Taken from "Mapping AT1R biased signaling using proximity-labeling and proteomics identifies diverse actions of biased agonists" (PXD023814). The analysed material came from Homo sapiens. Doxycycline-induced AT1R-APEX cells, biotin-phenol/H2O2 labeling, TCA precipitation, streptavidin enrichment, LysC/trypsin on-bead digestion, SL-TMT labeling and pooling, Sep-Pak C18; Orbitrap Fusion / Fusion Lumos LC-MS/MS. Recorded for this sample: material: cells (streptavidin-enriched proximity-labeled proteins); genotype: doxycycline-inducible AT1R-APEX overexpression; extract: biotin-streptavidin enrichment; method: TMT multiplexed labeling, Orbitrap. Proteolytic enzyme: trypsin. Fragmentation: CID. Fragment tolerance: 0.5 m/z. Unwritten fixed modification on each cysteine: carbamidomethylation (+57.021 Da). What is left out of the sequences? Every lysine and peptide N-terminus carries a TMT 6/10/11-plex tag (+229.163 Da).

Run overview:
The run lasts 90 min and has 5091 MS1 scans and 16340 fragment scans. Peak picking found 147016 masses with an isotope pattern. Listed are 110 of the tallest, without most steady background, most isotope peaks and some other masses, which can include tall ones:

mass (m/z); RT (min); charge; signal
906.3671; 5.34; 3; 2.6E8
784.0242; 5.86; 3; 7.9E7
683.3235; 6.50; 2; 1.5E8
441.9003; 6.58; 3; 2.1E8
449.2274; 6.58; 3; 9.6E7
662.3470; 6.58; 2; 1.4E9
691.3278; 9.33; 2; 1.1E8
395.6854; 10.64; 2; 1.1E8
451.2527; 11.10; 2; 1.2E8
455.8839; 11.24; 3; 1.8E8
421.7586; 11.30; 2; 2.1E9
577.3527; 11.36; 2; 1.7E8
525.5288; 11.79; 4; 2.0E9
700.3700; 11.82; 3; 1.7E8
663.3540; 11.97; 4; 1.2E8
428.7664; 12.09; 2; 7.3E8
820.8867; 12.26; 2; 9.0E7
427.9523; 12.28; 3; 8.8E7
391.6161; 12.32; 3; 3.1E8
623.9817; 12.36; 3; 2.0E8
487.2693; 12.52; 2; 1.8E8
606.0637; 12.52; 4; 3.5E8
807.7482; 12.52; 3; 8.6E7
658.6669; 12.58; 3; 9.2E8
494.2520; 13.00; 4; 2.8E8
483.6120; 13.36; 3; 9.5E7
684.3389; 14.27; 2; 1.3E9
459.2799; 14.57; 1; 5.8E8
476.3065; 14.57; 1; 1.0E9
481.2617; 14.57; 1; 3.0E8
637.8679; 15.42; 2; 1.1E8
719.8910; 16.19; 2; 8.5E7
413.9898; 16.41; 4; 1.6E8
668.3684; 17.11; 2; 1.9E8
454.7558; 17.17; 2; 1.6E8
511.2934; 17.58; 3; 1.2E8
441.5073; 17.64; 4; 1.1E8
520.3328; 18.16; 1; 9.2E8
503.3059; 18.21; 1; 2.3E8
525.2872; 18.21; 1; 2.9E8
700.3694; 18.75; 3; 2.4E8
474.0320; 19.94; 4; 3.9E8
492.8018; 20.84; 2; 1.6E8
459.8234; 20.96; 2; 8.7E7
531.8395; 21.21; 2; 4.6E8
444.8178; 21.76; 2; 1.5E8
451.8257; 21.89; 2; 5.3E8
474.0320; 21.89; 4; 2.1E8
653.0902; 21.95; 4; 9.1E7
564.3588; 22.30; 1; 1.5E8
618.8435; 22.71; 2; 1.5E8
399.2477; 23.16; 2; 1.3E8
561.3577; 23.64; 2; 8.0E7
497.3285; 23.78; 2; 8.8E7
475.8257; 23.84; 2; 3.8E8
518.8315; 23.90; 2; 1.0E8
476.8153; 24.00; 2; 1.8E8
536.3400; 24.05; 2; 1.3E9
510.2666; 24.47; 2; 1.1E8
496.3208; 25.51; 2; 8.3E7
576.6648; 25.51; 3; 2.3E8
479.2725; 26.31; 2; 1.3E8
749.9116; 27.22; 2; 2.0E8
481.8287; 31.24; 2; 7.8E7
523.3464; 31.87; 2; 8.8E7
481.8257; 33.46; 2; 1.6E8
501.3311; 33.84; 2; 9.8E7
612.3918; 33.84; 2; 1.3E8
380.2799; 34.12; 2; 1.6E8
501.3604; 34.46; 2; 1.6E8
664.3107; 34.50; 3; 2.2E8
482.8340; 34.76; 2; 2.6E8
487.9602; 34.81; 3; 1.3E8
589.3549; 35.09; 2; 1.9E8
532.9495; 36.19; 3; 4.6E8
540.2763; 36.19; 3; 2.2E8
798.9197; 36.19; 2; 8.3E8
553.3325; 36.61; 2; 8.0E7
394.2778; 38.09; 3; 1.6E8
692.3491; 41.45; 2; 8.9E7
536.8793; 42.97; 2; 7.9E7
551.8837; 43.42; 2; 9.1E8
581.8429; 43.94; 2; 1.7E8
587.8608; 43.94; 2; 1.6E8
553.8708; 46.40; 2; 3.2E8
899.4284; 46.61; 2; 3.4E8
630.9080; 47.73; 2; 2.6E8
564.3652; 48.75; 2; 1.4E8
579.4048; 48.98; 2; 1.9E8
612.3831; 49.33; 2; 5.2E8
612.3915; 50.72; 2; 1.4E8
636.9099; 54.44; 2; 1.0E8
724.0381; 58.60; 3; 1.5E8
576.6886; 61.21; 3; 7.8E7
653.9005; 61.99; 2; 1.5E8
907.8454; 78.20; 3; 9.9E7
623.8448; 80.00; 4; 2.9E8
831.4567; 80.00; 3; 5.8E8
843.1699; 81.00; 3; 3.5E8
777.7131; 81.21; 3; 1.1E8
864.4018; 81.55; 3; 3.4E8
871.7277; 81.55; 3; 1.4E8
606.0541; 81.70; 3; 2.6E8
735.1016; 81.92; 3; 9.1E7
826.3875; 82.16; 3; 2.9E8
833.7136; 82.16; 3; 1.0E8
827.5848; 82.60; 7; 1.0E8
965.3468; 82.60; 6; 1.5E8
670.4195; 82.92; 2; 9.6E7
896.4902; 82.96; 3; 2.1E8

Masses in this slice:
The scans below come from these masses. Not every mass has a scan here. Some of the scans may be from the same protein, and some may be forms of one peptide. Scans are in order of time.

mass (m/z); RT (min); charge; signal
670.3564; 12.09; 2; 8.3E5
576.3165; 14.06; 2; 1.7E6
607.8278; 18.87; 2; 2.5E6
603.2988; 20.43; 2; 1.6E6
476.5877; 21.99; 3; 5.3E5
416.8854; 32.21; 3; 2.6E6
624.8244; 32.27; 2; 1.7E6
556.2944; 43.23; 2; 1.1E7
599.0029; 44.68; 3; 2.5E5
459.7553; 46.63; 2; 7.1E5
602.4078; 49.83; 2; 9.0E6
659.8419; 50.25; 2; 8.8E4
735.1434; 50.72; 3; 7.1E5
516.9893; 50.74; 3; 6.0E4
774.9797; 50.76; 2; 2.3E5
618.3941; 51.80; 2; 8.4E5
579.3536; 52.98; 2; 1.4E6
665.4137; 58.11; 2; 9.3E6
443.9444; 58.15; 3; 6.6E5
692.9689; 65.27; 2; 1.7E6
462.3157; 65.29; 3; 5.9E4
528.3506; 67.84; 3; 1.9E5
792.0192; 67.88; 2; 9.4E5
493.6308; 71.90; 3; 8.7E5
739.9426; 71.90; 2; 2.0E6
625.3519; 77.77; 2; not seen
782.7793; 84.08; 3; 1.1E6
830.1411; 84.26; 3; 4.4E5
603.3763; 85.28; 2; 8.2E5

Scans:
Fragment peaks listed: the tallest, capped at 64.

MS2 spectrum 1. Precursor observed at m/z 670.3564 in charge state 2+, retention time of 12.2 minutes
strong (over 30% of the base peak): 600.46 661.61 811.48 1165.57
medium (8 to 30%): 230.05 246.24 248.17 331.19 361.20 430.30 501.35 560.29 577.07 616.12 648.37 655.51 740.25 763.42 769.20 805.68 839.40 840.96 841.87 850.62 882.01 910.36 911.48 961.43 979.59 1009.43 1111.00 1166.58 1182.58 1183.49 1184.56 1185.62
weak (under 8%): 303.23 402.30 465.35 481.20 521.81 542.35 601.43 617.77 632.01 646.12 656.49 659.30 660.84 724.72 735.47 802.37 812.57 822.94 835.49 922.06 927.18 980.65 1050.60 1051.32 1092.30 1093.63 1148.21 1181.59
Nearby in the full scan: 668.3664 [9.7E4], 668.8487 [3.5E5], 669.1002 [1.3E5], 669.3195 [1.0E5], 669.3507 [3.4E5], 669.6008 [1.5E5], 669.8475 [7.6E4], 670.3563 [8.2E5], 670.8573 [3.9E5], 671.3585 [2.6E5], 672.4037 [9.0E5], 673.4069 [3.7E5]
Peak assignments: [(361.20, "y3 +ADR"), (740.25, "y6 +YSE"), (839.40, "y7 +V"), (910.36, "y8 +A"), (1009.43, "y9 +V"), (331.19, "b1 +T"), (430.30, "b2 +V"), (501.35, "b3 +A"), (600.46, "b4 +V"), (763.42, "b5 +Y"), (850.62, "b6 +S"), (979.59, "b7 +E"), (1050.60, "b8 +A"), (1165.57, "b9 +D"), (560.29, "y5-NH3"), (961.43, "b7-H2O"), (303.23, "a1"), (402.30, "a2"), (735.47, "a5"), (661.61, "precursor-H2O(2+)"), (601.43, "b4 13C"), (911.48, "y8 13C"), (980.65, "b7 13C"), (1166.58, "b9 13C")]
Proposed sequence: TVAVYSEADR, near certain
From: Methylcrotonoyl-CoA carboxylase subunit alpha, mitochondrial (MCCC1, Q96RQ3)

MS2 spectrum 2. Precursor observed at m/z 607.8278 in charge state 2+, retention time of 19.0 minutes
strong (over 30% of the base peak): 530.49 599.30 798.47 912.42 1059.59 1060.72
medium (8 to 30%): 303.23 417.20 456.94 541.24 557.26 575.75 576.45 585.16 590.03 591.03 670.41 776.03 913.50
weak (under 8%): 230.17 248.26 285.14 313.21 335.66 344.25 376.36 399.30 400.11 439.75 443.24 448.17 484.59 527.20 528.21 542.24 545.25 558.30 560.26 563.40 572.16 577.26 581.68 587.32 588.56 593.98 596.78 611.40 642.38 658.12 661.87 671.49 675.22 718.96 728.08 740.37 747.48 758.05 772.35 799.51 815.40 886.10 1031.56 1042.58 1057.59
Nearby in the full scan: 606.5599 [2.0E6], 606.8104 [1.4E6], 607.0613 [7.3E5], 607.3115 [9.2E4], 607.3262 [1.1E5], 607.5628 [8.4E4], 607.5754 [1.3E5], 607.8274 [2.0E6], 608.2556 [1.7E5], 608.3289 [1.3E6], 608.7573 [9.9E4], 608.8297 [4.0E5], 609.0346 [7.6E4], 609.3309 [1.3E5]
Peak assignments: [(303.23, "y2 +FH"), (417.20, "y3 +N"), (545.25, "y4 +Q"), (772.35, "y6 +NI"), (344.25, "b1 +N"), (443.24, "b2 +V"), (557.26, "b3 +N"), (670.41, "b4 +I"), (798.47, "b5 +Q"), (912.42, "b6 +N"), (1059.59, "b7 +F"), (285.14, "y2-H2O"), (527.20, "y4-H2O"), (528.21, "y4-NH3"), (1042.58, "b7-NH3"), (642.38, "a4"), (1031.56, "a7"), (599.30, "precursor-H2O(2+)"), (558.30, "b3 13C"), (671.49, "b4 13C"), (799.51, "b5 13C"), (913.50, "b6 13C"), (1060.72, "b7 13C")]
Proposed sequence: NVNIQNFH, near certain
From: Alpha-actinin-1 (ACTN1, P12814) (or a close relative)

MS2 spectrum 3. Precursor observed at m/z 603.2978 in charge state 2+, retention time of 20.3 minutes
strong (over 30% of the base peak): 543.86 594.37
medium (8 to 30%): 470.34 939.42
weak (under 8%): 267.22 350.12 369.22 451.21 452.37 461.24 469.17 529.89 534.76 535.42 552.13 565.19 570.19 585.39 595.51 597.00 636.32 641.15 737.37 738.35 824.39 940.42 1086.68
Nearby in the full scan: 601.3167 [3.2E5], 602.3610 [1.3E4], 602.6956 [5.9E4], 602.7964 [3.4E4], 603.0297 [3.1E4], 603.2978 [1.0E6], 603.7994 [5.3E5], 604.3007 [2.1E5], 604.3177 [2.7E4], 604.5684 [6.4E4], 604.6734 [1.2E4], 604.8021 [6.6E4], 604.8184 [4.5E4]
Peak assignments: [(267.22, "y2 +FT"), (636.32, "b4"), (737.37, "b5 +T"), (824.39, "b6 +S"), (939.42, "b7 +D"), (470.34, "b7(2+)"), (451.21, "y4-H2O"), (594.37, "precursor-H2O(2+)"), (738.35, "b5 13C"), (940.42, "b7 13C")]
Proposed sequence: ATYATSDFT, near certain
From: Protease 1 (P15636, Achromobacter lyticus), a common contaminant

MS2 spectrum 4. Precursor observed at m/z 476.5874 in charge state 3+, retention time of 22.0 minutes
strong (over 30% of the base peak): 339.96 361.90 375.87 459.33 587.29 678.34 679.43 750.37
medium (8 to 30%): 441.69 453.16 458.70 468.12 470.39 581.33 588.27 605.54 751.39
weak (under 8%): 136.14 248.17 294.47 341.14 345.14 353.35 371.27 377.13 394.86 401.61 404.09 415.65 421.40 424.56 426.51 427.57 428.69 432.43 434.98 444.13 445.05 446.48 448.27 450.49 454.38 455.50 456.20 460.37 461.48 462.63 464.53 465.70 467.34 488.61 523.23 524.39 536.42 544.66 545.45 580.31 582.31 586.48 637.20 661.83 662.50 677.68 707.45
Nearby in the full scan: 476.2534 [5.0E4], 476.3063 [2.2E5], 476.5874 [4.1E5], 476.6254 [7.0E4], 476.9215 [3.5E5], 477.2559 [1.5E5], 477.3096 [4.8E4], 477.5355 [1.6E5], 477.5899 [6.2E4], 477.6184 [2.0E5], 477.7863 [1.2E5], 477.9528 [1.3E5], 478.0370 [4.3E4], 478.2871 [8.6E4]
Peak assignments: [(453.16, "y4"), (524.39, "y5 +A"), (581.33, "y6 +G"), (678.34, "y7 +P"), (339.96, "y7(2+)"), (421.40, "y8(2+) +Y"), (345.14, "b1 +D"), (587.29, "b3 +QN"), (750.37, "b4 +Y"), (375.87, "b4(2+)"), (580.31, "b9(2+)"), (456.20, "b2-NH3"), (136.14, "imm(Y)"), (582.31, "y6 13C"), (588.27, "b3 13C"), (679.43, "y7 13C"), (751.39, "b4 13C")]
Proposed sequence: DQNYPGAIAIH, near certain
From: Protease 1 (P15636, Achromobacter lyticus), a common contaminant

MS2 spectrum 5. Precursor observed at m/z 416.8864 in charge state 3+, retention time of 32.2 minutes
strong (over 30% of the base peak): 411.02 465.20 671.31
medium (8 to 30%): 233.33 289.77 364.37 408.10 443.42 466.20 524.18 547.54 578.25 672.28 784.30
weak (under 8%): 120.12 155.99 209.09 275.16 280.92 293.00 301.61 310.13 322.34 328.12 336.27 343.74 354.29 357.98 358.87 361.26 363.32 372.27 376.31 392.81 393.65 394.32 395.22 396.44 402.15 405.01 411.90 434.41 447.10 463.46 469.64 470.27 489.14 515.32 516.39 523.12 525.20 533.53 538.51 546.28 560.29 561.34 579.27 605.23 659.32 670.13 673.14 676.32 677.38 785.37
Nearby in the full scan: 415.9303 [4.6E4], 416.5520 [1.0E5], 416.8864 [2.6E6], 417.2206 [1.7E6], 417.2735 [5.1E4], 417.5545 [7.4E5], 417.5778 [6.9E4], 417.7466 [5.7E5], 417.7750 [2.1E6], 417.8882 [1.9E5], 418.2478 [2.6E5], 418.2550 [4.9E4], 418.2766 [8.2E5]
Peak assignments: [(155.99, "y1 +H"), (293.00, "y2 +H"), (465.20, "y4 +TA"), (233.33, "y4(2+)"), (578.25, "y5 +L"), (289.77, "y5(2+)"), (363.32, "y6(2+) +F"), (361.26, "b1 +M"), (524.18, "b2 +Y"), (671.31, "b3 +F"), (784.30, "b4 +L"), (392.81, "b4(2+)"), (443.42, "b5(2+) +T"), (547.54, "b7(2+) +AH"), (275.16, "y2-H2O"), (447.10, "y4-H2O"), (411.02, "precursor-H2O(3+)"), (120.12, "imm(F)"), (466.20, "y4 13C"), (525.20, "b2 13C"), (579.27, "y5 13C"), (672.28, "b3 13C"), (785.37, "b4 13C")]
Proposed sequence: MYFLTAHH, near certain
From: Protease 1 (P15636, Achromobacter lyticus), a common contaminant

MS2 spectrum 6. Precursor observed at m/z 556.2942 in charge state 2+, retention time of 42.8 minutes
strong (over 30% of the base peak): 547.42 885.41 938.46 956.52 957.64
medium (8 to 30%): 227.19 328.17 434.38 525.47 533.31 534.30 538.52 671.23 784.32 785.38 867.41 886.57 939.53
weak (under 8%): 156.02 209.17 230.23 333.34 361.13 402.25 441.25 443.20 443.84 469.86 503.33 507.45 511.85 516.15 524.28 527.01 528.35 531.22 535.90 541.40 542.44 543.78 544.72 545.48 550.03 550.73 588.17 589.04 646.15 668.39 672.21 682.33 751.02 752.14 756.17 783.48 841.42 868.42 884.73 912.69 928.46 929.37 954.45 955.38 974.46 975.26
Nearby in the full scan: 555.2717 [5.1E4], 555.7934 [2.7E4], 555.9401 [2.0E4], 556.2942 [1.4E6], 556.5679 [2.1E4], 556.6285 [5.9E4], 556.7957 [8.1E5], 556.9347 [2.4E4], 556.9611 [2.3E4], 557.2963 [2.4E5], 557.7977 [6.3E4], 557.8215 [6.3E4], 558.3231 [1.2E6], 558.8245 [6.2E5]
Relative to scan 5, the neutral mass is about 137.06 Da lighter. The peaks in common include scan 5's b1, b2, b3, b4 and y1. Shifted by that mass: that scan's y4 to 328.17 (y3 here), y5 to 441.25 (y4 here).
Peak assignments: [(156.02, "y1 +H"), (227.19, "y2 +A"), (328.17, "y3 +T"), (441.25, "y4 +L"), (361.13, "b1 +M"), (524.28, "b2 +Y"), (671.23, "b3 +F"), (784.32, "b4 +L"), (885.41, "b5 +T"), (956.52, "b6 +A"), (209.17, "y2-H2O"), (867.41, "b5-H2O"), (938.46, "b6-H2O"), (928.46, "a6"), (547.42, "precursor-H2O(2+)"), (672.21, "b3 13C"), (785.38, "b4 13C"), (868.42, "b5-H2O 13C"), (886.57, "b5 13C"), (939.53, "b6-H2O 13C"), (957.64, "b6 13C")]
Proposed sequence: MYFLTAH, near certain
From: Protease 1 (P15636, Achromobacter lyticus), a common contaminant

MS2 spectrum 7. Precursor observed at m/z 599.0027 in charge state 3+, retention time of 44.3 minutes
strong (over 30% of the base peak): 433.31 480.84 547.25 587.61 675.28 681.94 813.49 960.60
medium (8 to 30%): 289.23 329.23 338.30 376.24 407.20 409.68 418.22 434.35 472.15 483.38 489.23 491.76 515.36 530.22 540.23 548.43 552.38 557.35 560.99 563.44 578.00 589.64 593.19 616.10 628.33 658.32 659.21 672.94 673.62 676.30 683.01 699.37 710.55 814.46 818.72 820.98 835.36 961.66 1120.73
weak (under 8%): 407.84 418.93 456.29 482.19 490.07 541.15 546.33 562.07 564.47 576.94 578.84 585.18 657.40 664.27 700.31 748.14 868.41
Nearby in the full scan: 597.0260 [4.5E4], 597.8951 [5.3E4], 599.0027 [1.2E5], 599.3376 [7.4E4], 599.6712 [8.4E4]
Peak assignments: [(376.24, "y1 +K"), (433.31, "y2 +G"), (547.25, "y3 +N"), (675.28, "y4 +Q"), (338.30, "y4(2+)"), (835.36, "y5 +C"), (418.22, "y5(2+)"), (491.76, "y6(2+) +F"), (456.29, "b2 +LI"), (557.35, "b3 +T"), (628.33, "b4 +A"), (699.37, "b5 +A"), (813.49, "b6 +N"), (407.20, "b6(2+)"), (960.60, "b7 +F"), (480.84, "b7(2+)"), (560.99, "b8(2+) +C"), (681.94, "b10(2+) +QN"), (710.55, "b11(2+) +G"), (530.22, "y3-NH3"), (657.40, "y4-H2O"), (658.32, "y4-NH3"), (672.94, "b10-H2O(2+)"), (593.19, "precursor-H2O(3+)"), (434.35, "y2 13C"), (548.43, "y3 13C"), (659.21, "y4-NH3 13C"), (676.30, "y4 13C"), (700.31, "b5 13C"), (814.46, "b6 13C"), (961.66, "b7 13C")]
Proposed sequence: LITAANFCQNGK, near certain
From: WD repeat-containing protein 44 (WDR44, Q5JSH3)

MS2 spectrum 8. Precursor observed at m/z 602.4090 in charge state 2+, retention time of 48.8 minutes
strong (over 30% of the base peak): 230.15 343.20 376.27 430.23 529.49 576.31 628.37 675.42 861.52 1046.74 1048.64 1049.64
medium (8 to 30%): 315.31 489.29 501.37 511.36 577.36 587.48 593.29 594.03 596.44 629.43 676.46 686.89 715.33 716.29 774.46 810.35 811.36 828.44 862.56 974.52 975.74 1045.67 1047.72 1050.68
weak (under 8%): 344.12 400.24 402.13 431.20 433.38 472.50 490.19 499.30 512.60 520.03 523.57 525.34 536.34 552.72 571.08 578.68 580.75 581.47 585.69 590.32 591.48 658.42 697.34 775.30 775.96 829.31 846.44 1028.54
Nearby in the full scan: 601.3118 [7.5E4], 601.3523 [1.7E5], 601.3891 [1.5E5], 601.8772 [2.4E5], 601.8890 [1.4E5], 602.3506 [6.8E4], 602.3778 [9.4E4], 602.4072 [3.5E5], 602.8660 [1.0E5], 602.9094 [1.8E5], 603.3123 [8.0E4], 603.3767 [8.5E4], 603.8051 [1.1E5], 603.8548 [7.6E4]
Peak assignments: [(376.27, "y1 +K"), (489.29, "y2 +L"), (576.31, "y3 +S"), (675.42, "y4 +V"), (774.46, "y5 +V"), (861.52, "y6 +S"), (343.20, "b1 +L"), (430.23, "b2 +S"), (529.49, "b3 +V"), (628.37, "b4 +V"), (715.33, "b5 +S"), (828.44, "b6 +L"), (658.42, "y4-NH3"), (511.36, "b3-H2O"), (697.34, "b5-H2O"), (315.31, "a1"), (501.37, "a3"), (593.29, "precursor-H2O(2+)"), (490.19, "y2 13C"), (577.36, "y3 13C"), (629.43, "b4 13C"), (676.46, "y4 13C"), (716.29, "b5 13C"), (775.30, "y5 13C"), (829.31, "b6 13C"), (862.56, "y6 13C")]
Proposed sequence: LSVVSLK, near certain
From: Kinetochore protein Nuf2 (NUF2, Q9BZD4)

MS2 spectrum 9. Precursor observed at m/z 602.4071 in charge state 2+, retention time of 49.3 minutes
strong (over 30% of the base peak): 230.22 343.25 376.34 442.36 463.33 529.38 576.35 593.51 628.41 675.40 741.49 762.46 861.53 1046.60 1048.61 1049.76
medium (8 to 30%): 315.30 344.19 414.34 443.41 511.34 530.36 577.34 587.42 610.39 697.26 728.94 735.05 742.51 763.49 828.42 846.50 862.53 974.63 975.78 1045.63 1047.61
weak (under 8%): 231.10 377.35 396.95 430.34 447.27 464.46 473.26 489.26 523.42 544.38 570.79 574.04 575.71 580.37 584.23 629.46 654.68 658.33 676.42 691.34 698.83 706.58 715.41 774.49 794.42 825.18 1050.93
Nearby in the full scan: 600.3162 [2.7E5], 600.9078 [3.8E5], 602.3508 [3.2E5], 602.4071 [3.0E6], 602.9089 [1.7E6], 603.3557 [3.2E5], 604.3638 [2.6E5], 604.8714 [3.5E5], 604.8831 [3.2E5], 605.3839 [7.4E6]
Same precursor as scan 8. Recurring here: that scan's b5, b6, y1, y2, y3, y4, y5 and y6.
Peak assignments: [(376.34, "y1 +K"), (489.26, "y2 +L"), (576.35, "y3 +S"), (675.40, "y4 +V"), (774.49, "y5 +V"), (861.53, "y6 +S"), (343.25, "b1 +L"), (430.34, "b2 +S"), (529.38, "b3 +V"), (628.41, "b4 +V"), (715.41, "b5 +S"), (828.42, "b6 +L"), (658.33, "y4-NH3"), (511.34, "b3-H2O"), (610.39, "b4-H2O"), (315.30, "a1"), (593.51, "precursor-H2O(2+)"), (377.35, "y1 13C"), (530.36, "b3 13C"), (577.34, "y3 13C"), (629.46, "b4 13C"), (676.42, "y4 13C"), (862.53, "y6 13C")]
Proposed sequence: LSVVSLK, near certain
From: Kinetochore protein Nuf2 (NUF2, Q9BZD4)

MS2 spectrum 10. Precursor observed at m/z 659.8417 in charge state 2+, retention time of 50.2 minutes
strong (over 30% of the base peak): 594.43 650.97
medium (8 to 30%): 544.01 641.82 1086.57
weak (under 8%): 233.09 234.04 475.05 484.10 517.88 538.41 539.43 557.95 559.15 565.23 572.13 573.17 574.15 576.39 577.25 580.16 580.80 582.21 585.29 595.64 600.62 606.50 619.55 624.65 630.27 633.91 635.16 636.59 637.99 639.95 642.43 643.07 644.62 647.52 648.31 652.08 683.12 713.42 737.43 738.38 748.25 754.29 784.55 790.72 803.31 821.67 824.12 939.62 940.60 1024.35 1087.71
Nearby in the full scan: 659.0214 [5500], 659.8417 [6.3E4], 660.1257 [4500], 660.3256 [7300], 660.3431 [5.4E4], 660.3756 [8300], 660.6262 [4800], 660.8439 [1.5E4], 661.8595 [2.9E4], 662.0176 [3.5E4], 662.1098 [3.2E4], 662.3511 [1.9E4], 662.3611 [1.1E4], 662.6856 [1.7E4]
Peak assignments: [(233.09, "y2 +TL"), (582.21, "y5 +SDF"), (565.23, "b3 +ATY"), (737.43, "b5 +AT"), (939.62, "b7 +SD"), (1086.57, "b8 +F"), (650.97, "precursor-H2O(2+)"), (738.38, "b5 13C"), (940.60, "b7 13C"), (1087.71, "b8 13C")]
Proposed sequence: ATYATSDFTL, near certain
From: Protease 1 (P15636, Achromobacter lyticus), a common contaminant

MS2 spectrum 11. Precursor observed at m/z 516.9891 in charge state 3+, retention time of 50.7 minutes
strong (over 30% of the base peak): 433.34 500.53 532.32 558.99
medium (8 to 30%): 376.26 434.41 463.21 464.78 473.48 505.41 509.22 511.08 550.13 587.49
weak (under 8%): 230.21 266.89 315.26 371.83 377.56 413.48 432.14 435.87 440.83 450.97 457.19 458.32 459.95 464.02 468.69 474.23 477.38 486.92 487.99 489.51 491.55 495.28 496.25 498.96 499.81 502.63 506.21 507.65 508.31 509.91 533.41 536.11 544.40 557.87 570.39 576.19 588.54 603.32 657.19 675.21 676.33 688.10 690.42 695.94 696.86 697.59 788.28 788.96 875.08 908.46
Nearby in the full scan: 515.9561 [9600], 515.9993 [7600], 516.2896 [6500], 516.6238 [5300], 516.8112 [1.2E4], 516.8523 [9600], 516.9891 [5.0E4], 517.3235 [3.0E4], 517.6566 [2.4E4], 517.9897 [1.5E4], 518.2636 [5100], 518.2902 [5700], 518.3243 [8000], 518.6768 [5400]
Peak assignments: [(376.26, "y1 +K"), (433.34, "y2 +G"), (532.32, "y3 +V"), (603.32, "y4 +A"), (690.42, "y5 +S"), (509.22, "b8(2+)"), (558.99, "b9(2+) +V"), (587.49, "b10(2+) +G"), (464.78, "b7-H2O(2+)"), (500.53, "b8-H2O(2+)"), (550.13, "b9-H2O(2+)"), (315.26, "a1"), (511.08, "precursor-H2O(3+)"), (434.41, "y2 13C"), (533.41, "y3 13C")]
Proposed sequence: IVFVGNSAVGK, near certain
From: EF-hand calcium-binding domain-containing protein 4B (CRACR2A, Q9BSW2)

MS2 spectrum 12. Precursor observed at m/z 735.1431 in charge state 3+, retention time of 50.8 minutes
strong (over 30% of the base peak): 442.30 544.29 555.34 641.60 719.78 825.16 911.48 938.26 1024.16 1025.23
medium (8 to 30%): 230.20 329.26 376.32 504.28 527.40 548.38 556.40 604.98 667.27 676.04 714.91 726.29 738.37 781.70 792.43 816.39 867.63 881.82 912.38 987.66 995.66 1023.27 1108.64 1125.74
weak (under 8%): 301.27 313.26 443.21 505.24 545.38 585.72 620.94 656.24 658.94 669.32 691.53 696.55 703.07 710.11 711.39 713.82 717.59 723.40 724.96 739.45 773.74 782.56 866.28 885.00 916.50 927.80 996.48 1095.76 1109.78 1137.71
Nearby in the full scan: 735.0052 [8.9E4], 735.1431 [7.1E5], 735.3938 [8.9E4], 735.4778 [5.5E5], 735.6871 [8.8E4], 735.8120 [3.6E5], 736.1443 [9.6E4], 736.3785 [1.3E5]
Peak assignments: [(376.32, "y1 +K"), (544.29, "y3 +PA"), (738.37, "y5 +PP"), (1095.76, "y6 +K"), (548.38, "y6(2+)"), (604.98, "y7(2+) +I"), (825.16, "y11(2+)"), (881.82, "y12(2+) +I"), (938.26, "y13(2+) +L"), (329.26, "b1 +V"), (442.30, "b2 +L"), (555.34, "b3 +I"), (867.63, "b6 +PSQ"), (995.66, "b7 +Q"), (1108.64, "b8 +I"), (301.27, "a1"), (527.40, "a3"), (443.21, "b2 13C"), (545.38, "y3 13C"), (556.40, "b3 13C"), (996.48, "b7 13C"), (1109.78, "b8 13C")]
Proposed sequence: VLIPSQQIKPPPAK, near certain
From: Protein PALS1 (PALS1, Q8N3R9)

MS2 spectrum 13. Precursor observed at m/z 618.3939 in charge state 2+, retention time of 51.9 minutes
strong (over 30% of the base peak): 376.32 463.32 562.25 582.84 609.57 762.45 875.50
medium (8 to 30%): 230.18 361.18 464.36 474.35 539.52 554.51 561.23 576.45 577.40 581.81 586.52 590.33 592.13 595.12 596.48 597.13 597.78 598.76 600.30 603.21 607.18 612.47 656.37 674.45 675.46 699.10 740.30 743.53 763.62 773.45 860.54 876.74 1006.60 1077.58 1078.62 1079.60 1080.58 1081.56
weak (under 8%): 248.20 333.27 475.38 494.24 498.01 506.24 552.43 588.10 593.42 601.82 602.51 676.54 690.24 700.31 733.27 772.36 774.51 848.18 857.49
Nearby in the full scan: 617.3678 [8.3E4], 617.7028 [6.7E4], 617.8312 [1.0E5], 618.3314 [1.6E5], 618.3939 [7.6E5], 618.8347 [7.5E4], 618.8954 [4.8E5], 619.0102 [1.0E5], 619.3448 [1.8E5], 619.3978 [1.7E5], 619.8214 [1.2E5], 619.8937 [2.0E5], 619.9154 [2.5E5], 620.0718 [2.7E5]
Peak assignments: [(376.32, "y1 +K"), (463.32, "y2 +S"), (562.25, "y3 +V"), (675.46, "y4 +L"), (762.45, "y5 +S"), (875.50, "y6 +L"), (361.18, "b1 +M"), (474.35, "b2 +L"), (561.23, "b3 +S"), (674.45, "b4 +L"), (773.45, "b5 +V"), (860.54, "b6 +S"), (857.49, "y6-H2O"), (656.37, "b4-H2O"), (333.27, "a1"), (609.57, "precursor-H2O(2+)"), (464.36, "y2 13C"), (475.38, "b2 13C"), (676.54, "y4 13C"), (763.62, "y5 13C"), (774.51, "b5 13C")]
Proposed sequence: MLSLVSK, near certain
From: Tumor necrosis factor receptor superfamily member 11A (TNFRSF11A, Q9Y6Q6)

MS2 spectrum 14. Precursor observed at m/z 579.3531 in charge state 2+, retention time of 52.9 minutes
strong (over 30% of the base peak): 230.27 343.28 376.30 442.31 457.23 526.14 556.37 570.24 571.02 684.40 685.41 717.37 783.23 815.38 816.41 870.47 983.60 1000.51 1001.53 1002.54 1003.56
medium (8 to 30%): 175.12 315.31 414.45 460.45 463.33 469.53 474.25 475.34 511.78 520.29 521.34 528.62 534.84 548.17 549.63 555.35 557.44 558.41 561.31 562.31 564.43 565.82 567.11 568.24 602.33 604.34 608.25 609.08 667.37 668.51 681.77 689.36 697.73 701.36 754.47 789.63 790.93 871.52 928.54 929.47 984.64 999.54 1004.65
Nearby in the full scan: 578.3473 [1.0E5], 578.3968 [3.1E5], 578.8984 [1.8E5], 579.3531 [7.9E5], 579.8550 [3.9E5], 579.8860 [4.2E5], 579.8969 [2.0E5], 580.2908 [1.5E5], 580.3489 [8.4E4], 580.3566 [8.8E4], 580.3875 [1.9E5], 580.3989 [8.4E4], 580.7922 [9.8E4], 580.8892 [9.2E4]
Peak assignments: [(175.12, "y1 +R"), (474.25, "y3 +WL"), (602.33, "y4 +Q"), (701.36, "y5 +V"), (815.38, "y6 +N"), (343.28, "b1 +L"), (457.23, "b2 +N"), (556.37, "b3 +V"), (684.40, "b4 +Q"), (870.47, "b5 +W"), (983.60, "b6 +L"), (667.37, "b4-NH3"), (315.31, "a1"), (570.24, "precursor-H2O(2+)"), (668.51, "b4-NH3 13C"), (685.41, "b4 13C"), (871.52, "b5 13C"), (984.64, "b6 13C")]
Proposed sequence: LNVQWLR, near certain
From: ATP-dependent translocase ABCB1 (ABCB1, P08183) (or a close relative)

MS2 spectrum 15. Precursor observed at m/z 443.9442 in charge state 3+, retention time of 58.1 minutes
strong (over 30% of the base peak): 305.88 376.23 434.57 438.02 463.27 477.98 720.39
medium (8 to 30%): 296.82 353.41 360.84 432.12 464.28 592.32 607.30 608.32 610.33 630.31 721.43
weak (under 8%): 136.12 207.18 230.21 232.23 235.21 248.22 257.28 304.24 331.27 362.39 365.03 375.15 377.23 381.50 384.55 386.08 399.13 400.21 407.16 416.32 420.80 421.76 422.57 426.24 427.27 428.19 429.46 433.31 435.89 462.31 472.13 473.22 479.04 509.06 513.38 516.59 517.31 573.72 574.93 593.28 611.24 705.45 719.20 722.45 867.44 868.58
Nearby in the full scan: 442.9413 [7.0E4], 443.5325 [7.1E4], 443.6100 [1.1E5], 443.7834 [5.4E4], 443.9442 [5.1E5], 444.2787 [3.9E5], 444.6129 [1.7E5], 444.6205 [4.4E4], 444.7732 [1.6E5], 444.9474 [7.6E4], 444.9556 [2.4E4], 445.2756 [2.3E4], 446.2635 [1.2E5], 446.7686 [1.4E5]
Peak assignments: [(376.23, "y1 +K"), (463.27, "y2 +S"), (232.23, "y2(2+)"), (610.33, "y3 +F"), (305.88, "y3(2+)"), (362.39, "y4(2+) +L"), (331.27, "b1 +T"), (607.30, "b3 +IY"), (720.39, "b4 +L"), (360.84, "b4(2+)"), (867.44, "b5 +F"), (434.57, "b5(2+)"), (477.98, "b6(2+) +S"), (592.32, "y3-H2O"), (353.41, "y4-H2O(2+)"), (426.24, "b2-H2O"), (416.32, "a2"), (438.02, "precursor-H2O(3+)"), (377.23, "y1 13C"), (464.28, "y2 13C"), (608.32, "b3 13C"), (611.24, "y3 13C"), (721.43, "b4 13C"), (868.58, "b5 13C")]
Proposed sequence: TIYLFSK, near certain
From: Methylcrotonoyl-CoA carboxylase subunit alpha, mitochondrial (MCCC1, Q96RQ3)

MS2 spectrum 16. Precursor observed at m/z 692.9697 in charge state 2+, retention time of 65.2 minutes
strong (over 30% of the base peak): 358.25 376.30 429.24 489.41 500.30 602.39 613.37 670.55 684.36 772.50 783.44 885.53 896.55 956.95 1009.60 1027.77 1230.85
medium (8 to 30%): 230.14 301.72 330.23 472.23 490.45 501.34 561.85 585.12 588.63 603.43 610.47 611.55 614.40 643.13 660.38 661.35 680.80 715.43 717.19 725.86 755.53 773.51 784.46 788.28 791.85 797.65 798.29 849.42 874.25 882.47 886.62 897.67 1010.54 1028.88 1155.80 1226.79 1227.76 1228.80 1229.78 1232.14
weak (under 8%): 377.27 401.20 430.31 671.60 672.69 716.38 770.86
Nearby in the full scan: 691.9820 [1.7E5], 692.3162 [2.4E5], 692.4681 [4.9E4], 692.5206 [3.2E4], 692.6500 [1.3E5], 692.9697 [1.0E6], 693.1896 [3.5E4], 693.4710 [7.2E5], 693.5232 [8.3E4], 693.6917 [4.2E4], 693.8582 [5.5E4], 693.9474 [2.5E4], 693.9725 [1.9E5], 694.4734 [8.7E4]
Peak assignments: [(376.30, "y1 +K"), (489.41, "y2 +L"), (602.39, "y3 +I"), (715.43, "y4 +L"), (772.50, "y5 +G"), (885.53, "y6 +L"), (1027.77, "y8 +AA"), (358.25, "b1 +Q"), (429.24, "b2 +A"), (500.30, "b3 +A"), (613.37, "b4 +L"), (783.44, "b6 +GL"), (896.55, "b7 +I"), (1009.60, "b8 +L"), (755.53, "y5-NH3"), (330.23, "a1"), (401.20, "a2"), (472.23, "a3 or y2-NH3"), (684.36, "precursor-H2O(2+)"), (377.27, "y1 13C"), (430.31, "b2 13C"), (490.45, "y2 13C"), (501.34, "b3 13C"), (603.43, "y3 13C"), (614.40, "b4 13C"), (716.38, "y4 13C"), (773.51, "y5 13C"), (784.46, "b6 13C"), (886.62, "y6 13C"), (897.67, "b7 13C"), (1010.54, "b8 13C"), (1028.88, "y8 13C")]
Proposed sequence: QAALGLILK, near certain
From: Methylcrotonoyl-CoA carboxylase subunit alpha, mitochondrial (MCCC1, Q96RQ3)

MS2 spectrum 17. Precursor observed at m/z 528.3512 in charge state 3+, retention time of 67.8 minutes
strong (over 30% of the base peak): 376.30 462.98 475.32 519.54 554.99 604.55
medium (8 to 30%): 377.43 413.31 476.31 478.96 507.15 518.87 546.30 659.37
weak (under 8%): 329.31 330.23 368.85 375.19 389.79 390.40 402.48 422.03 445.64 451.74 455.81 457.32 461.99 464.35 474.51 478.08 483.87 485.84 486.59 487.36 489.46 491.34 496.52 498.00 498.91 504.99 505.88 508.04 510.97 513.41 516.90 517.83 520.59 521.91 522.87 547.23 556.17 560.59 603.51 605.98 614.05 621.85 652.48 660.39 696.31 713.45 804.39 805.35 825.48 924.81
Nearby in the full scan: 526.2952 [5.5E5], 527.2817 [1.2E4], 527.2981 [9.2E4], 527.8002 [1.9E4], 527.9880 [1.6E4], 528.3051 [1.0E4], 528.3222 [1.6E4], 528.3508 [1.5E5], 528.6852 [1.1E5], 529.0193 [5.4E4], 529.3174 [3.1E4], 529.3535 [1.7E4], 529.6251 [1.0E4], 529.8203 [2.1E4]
Peak assignments: [(376.30, "y1 +K"), (475.32, "y2 +V"), (546.30, "y3 +A"), (659.37, "y4 +L"), (330.23, "y4(2+)"), (329.31, "b1 +V"), (825.48, "b6"), (413.31, "b6(2+)"), (462.98, "b7(2+) +V"), (519.54, "b8(2+) +L"), (554.99, "b9(2+) +A"), (604.55, "b10(2+) +V"), (457.32, "y2-H2O"), (377.43, "y1 13C"), (476.31, "y2 13C"), (547.23, "y3 13C"), (660.39, "y4 13C")]
Proposed sequence: VPLTNAVLAVK, very likely
From: Dynamin-binding protein (DNMBP, Q6XZF7)

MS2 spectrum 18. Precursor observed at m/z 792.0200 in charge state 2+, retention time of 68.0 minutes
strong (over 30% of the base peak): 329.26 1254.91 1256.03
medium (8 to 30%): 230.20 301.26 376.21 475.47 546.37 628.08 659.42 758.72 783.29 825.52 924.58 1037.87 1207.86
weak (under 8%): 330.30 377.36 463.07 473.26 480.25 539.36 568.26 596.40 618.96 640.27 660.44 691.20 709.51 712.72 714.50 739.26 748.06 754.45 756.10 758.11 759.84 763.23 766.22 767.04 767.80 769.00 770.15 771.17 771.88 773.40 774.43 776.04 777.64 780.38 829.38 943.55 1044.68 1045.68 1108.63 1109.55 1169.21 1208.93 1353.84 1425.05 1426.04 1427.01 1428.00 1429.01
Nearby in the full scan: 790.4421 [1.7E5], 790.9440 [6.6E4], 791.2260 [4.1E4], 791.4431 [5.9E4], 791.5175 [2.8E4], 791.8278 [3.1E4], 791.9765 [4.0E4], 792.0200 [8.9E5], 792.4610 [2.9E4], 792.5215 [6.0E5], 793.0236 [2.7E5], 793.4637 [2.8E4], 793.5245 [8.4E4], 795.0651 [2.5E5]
The same neutral mass as scan 17, in a different charge state and at about the same time. Recurring here: scan 17's b1, b6, y1, y2, y3 and y4.
Peak assignments: [(376.21, "y1 +K"), (475.47, "y2 +V"), (546.37, "y3 +A"), (659.42, "y4 +L"), (758.72, "y5 +V"), (943.55, "y7 +NA"), (1044.68, "y8 +T"), (1254.91, "y10 +PL"), (628.08, "y10(2+)"), (329.26, "b1 +V"), (539.36, "b3 +PL"), (640.27, "b4 +T"), (754.45, "b5 +N"), (825.52, "b6 +A"), (924.58, "b7 +V"), (1037.87, "b8 +L"), (1108.63, "b9 +A"), (1207.86, "b10 +V"), (301.26, "a1"), (783.29, "precursor-H2O(2+)"), (377.36, "y1 13C"), (660.44, "y4 13C"), (759.84, "y5 13C"), (1045.68, "y8 13C"), (1109.55, "b9 13C"), (1208.93, "b10 13C"), (1256.03, "y10 13C")]
Proposed sequence: VPLTNAVLAVK, near certain
From: Dynamin-binding protein (DNMBP, Q6XZF7)

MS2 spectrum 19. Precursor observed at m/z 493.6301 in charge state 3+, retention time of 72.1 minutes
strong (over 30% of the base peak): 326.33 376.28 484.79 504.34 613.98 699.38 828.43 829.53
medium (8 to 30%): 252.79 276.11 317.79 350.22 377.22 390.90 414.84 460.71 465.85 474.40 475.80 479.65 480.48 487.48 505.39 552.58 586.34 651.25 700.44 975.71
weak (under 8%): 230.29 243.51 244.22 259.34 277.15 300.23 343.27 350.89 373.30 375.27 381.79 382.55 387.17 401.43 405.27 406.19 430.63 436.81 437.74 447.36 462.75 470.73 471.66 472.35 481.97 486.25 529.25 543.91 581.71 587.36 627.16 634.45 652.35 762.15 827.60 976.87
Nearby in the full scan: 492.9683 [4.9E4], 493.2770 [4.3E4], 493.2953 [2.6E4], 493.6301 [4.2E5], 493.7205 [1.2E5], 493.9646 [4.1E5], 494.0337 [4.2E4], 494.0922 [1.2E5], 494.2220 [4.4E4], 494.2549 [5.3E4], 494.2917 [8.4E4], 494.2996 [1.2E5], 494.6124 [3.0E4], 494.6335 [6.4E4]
Peak assignments: [(376.28, "y1 +K"), (504.34, "y2 +Q"), (252.79, "y2(2+)"), (651.25, "y3 +F"), (326.33, "y3(2+)"), (390.90, "y4(2+) +E"), (447.36, "y5(2+) +L"), (475.80, "y6(2+) +G"), (343.27, "b1 +L"), (529.25, "b2 +W"), (586.34, "b3 +G"), (699.38, "b4 +L"), (350.22, "b4(2+)"), (828.43, "b5 +E"), (414.84, "b5(2+)"), (552.58, "b7(2+) +FQ"), (486.25, "y2-H2O"), (377.22, "y1 13C"), (505.39, "y2 13C"), (587.36, "b3 13C"), (652.35, "y3 13C"), (700.44, "b4 13C"), (829.53, "b5 13C")]
Proposed sequence: LWGLEFQK, near certain
From: Ephrin-B2 (EFNB2, P52799)

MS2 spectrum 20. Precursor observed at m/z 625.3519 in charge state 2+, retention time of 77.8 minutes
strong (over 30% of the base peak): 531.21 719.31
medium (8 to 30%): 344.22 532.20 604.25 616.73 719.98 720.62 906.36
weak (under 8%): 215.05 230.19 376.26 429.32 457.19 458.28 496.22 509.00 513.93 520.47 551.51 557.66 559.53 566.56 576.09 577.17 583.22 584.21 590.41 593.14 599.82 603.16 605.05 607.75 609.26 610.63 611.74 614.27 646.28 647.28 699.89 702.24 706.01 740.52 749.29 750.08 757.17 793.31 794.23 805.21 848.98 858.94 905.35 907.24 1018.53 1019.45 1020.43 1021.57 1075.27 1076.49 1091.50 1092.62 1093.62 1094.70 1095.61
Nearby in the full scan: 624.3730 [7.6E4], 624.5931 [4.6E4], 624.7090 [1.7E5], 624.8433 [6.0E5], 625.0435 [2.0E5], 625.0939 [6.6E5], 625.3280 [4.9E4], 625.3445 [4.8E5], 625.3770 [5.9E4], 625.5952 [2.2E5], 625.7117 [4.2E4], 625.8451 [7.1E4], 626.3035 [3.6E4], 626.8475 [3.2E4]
Peak assignments: [(531.21, "y4"), (646.28, "y5 +D"), (793.31, "y6 +F"), (906.36, "y7 +I"), (344.22, "b1 +N"), (457.19, "b2 +I"), (604.25, "b3 +F"), (719.31, "b4 +D"), (905.35, "b5 +W"), (1018.53, "b6 +L"), (702.24, "b4-NH3"), (429.32, "a2"), (458.28, "b2 13C"), (532.20, "y4 13C"), (794.23, "y6 13C"), (907.24, "y7 13C"), (1019.45, "b6 13C")]
Proposed sequence: NIFDWLGR, very likely
From: Equilibrative nucleoside transporter 1 (SLC29A1, Q99808)

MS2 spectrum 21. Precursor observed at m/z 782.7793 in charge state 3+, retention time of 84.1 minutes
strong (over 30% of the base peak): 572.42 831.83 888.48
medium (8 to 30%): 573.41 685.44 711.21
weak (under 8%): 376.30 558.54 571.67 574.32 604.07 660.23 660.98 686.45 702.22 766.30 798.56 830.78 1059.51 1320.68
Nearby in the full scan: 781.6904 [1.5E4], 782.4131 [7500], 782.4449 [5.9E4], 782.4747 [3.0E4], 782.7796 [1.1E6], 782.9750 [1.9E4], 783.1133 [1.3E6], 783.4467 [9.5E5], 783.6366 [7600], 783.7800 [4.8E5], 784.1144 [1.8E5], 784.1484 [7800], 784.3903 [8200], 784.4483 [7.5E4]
Peak assignments: [(376.30, "y1 +K"), (572.42, "y3 +PV"), (685.44, "y4 +L"), (798.56, "y5 +L"), (1059.51, "b8"), (604.07, "b9(2+) +F"), (660.23, "b10(2+) +I"), (711.21, "b11(2+) +T"), (831.83, "b13(2+) +QL"), (573.41, "y3 13C"), (686.45, "y4 13C")]
Proposed sequence: GVACNPACFITQLLPVK, very likely
From: Alpha-galactosidase A (GLA, P06280)

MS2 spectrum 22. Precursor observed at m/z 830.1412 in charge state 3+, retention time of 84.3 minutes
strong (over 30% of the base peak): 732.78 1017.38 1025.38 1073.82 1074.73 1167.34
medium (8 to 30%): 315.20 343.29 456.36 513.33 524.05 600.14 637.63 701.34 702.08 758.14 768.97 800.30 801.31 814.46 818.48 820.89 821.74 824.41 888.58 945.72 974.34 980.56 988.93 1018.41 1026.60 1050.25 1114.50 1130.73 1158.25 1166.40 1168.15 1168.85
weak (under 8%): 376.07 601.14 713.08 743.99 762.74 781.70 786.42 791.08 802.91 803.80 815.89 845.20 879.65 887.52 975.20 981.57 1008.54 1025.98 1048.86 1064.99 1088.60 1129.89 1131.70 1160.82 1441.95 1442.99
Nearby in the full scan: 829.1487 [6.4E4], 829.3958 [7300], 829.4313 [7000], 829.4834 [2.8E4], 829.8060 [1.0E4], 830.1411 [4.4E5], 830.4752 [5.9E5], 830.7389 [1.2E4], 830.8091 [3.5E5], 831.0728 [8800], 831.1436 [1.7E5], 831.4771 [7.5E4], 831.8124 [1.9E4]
Peak assignments: [(800.30, "y7"), (887.52, "y8 +S"), (974.34, "y9 +S"), (1441.95, "y13"), (988.93, "y19(2+)"), (1017.38, "y20(2+) +G"), (1073.82, "y21(2+) +L"), (343.29, "b1 +L"), (456.36, "b2 +L"), (513.33, "b3 +G"), (1160.82, "b10"), (637.63, "b11(2+) +L"), (701.34, "b12(2+) +Q"), (758.14, "b13(2+) +L"), (801.31, "b14(2+) +S"), (845.20, "b15(2+) +S"), (888.58, "b16(2+) +S"), (1050.25, "b19(2+) +LPL"), (1114.50, "b20(2+) +Q"), (879.65, "b16-H2O(2+)"), (315.20, "a1"), (600.14, "y5 or y11-NH3(2+)"), (824.41, "precursor-H2O(3+)"), (975.20, "y9 13C"), (1442.99, "y13 13C")]
Proposed sequence: LLGPSAAADILQLSSSLPLQSR and a sodium ion in place of a proton (+21.982 Da), position not fixed by the fragments, very likely
From: E3 ubiquitin-protein ligase HUWE1 (HUWE1, Q7Z6Z7)

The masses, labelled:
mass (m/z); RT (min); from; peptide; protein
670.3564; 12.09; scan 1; TVAVYSEADR; MCCC1
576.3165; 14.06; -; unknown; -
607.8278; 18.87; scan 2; NVNIQNFH; ACTN1 (or a close relative)
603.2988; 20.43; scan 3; ATYATSDFT; Protease 1 (P15636) of Achromobacter lyticus, a contaminant
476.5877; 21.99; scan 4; DQNYPGAIAIH; Protease 1 (P15636) of Achromobacter lyticus, a contaminant
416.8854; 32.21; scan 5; MYFLTAHH; Protease 1 (P15636) of Achromobacter lyticus, a contaminant
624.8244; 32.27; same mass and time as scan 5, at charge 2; MYFLTAHH; Protease 1 (P15636) of Achromobacter lyticus, a contaminant
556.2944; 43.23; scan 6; MYFLTAH; Protease 1 (P15636) of Achromobacter lyticus, a contaminant
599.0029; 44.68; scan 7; LITAANFCQNGK; WDR44
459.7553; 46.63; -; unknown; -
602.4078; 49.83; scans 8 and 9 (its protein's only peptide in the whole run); LSVVSLK; NUF2 (rests on one peptide)
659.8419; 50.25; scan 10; ATYATSDFTL; Protease 1 (P15636) of Achromobacter lyticus, a contaminant
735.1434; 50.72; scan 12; VLIPSQQIKPPPAK; PALS1
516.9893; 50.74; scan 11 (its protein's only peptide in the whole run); IVFVGNSAVGK; CRACR2A (rests on one peptide)
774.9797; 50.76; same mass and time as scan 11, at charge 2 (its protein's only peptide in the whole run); IVFVGNSAVGK; CRACR2A (rests on one peptide)
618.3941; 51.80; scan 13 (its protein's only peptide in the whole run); MLSLVSK; TNFRSF11A (rests on one peptide)
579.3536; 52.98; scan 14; LNVQWLR; ABCB1 (or a close relative)
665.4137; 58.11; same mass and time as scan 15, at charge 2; TIYLFSK; MCCC1
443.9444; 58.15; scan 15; TIYLFSK; MCCC1
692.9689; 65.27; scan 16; QAALGLILK; MCCC1
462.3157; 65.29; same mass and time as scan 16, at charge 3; QAALGLILK; MCCC1
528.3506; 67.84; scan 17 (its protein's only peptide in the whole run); VPLTNAVLAVK; DNMBP (rests on one peptide)
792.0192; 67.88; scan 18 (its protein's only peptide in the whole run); VPLTNAVLAVK; DNMBP (rests on one peptide)
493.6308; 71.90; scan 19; LWGLEFQK; EFNB2
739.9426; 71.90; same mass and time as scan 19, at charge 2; LWGLEFQK; EFNB2
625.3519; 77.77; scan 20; NIFDWLGR; SLC29A1
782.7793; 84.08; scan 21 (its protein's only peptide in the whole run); GVACNPACFITQLLPVK; GLA (rests on one peptide)
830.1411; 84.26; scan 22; LLGPSAAADILQLSSSLPLQSR and a sodium ion in place of a proton (+21.982 Da), position not fixed by the fragments; HUWE1
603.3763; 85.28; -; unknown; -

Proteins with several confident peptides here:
- Scans 1, 15 and 16: 3 peptides of Methylcrotonoyl-CoA carboxylase subunit alpha, mitochondrial (MCCC1, Q96RQ3). These scans cover residues 75-84, 510-518 and 617-623 of its 725 residues.
- Scans 3, 4, 5, 6 and 10: 5 peptides of Protease 1 (P15636, Achromobacter lyticus), a common contaminant. These scans cover residues 255-262, 312-321 and 343-353 of its 653 residues.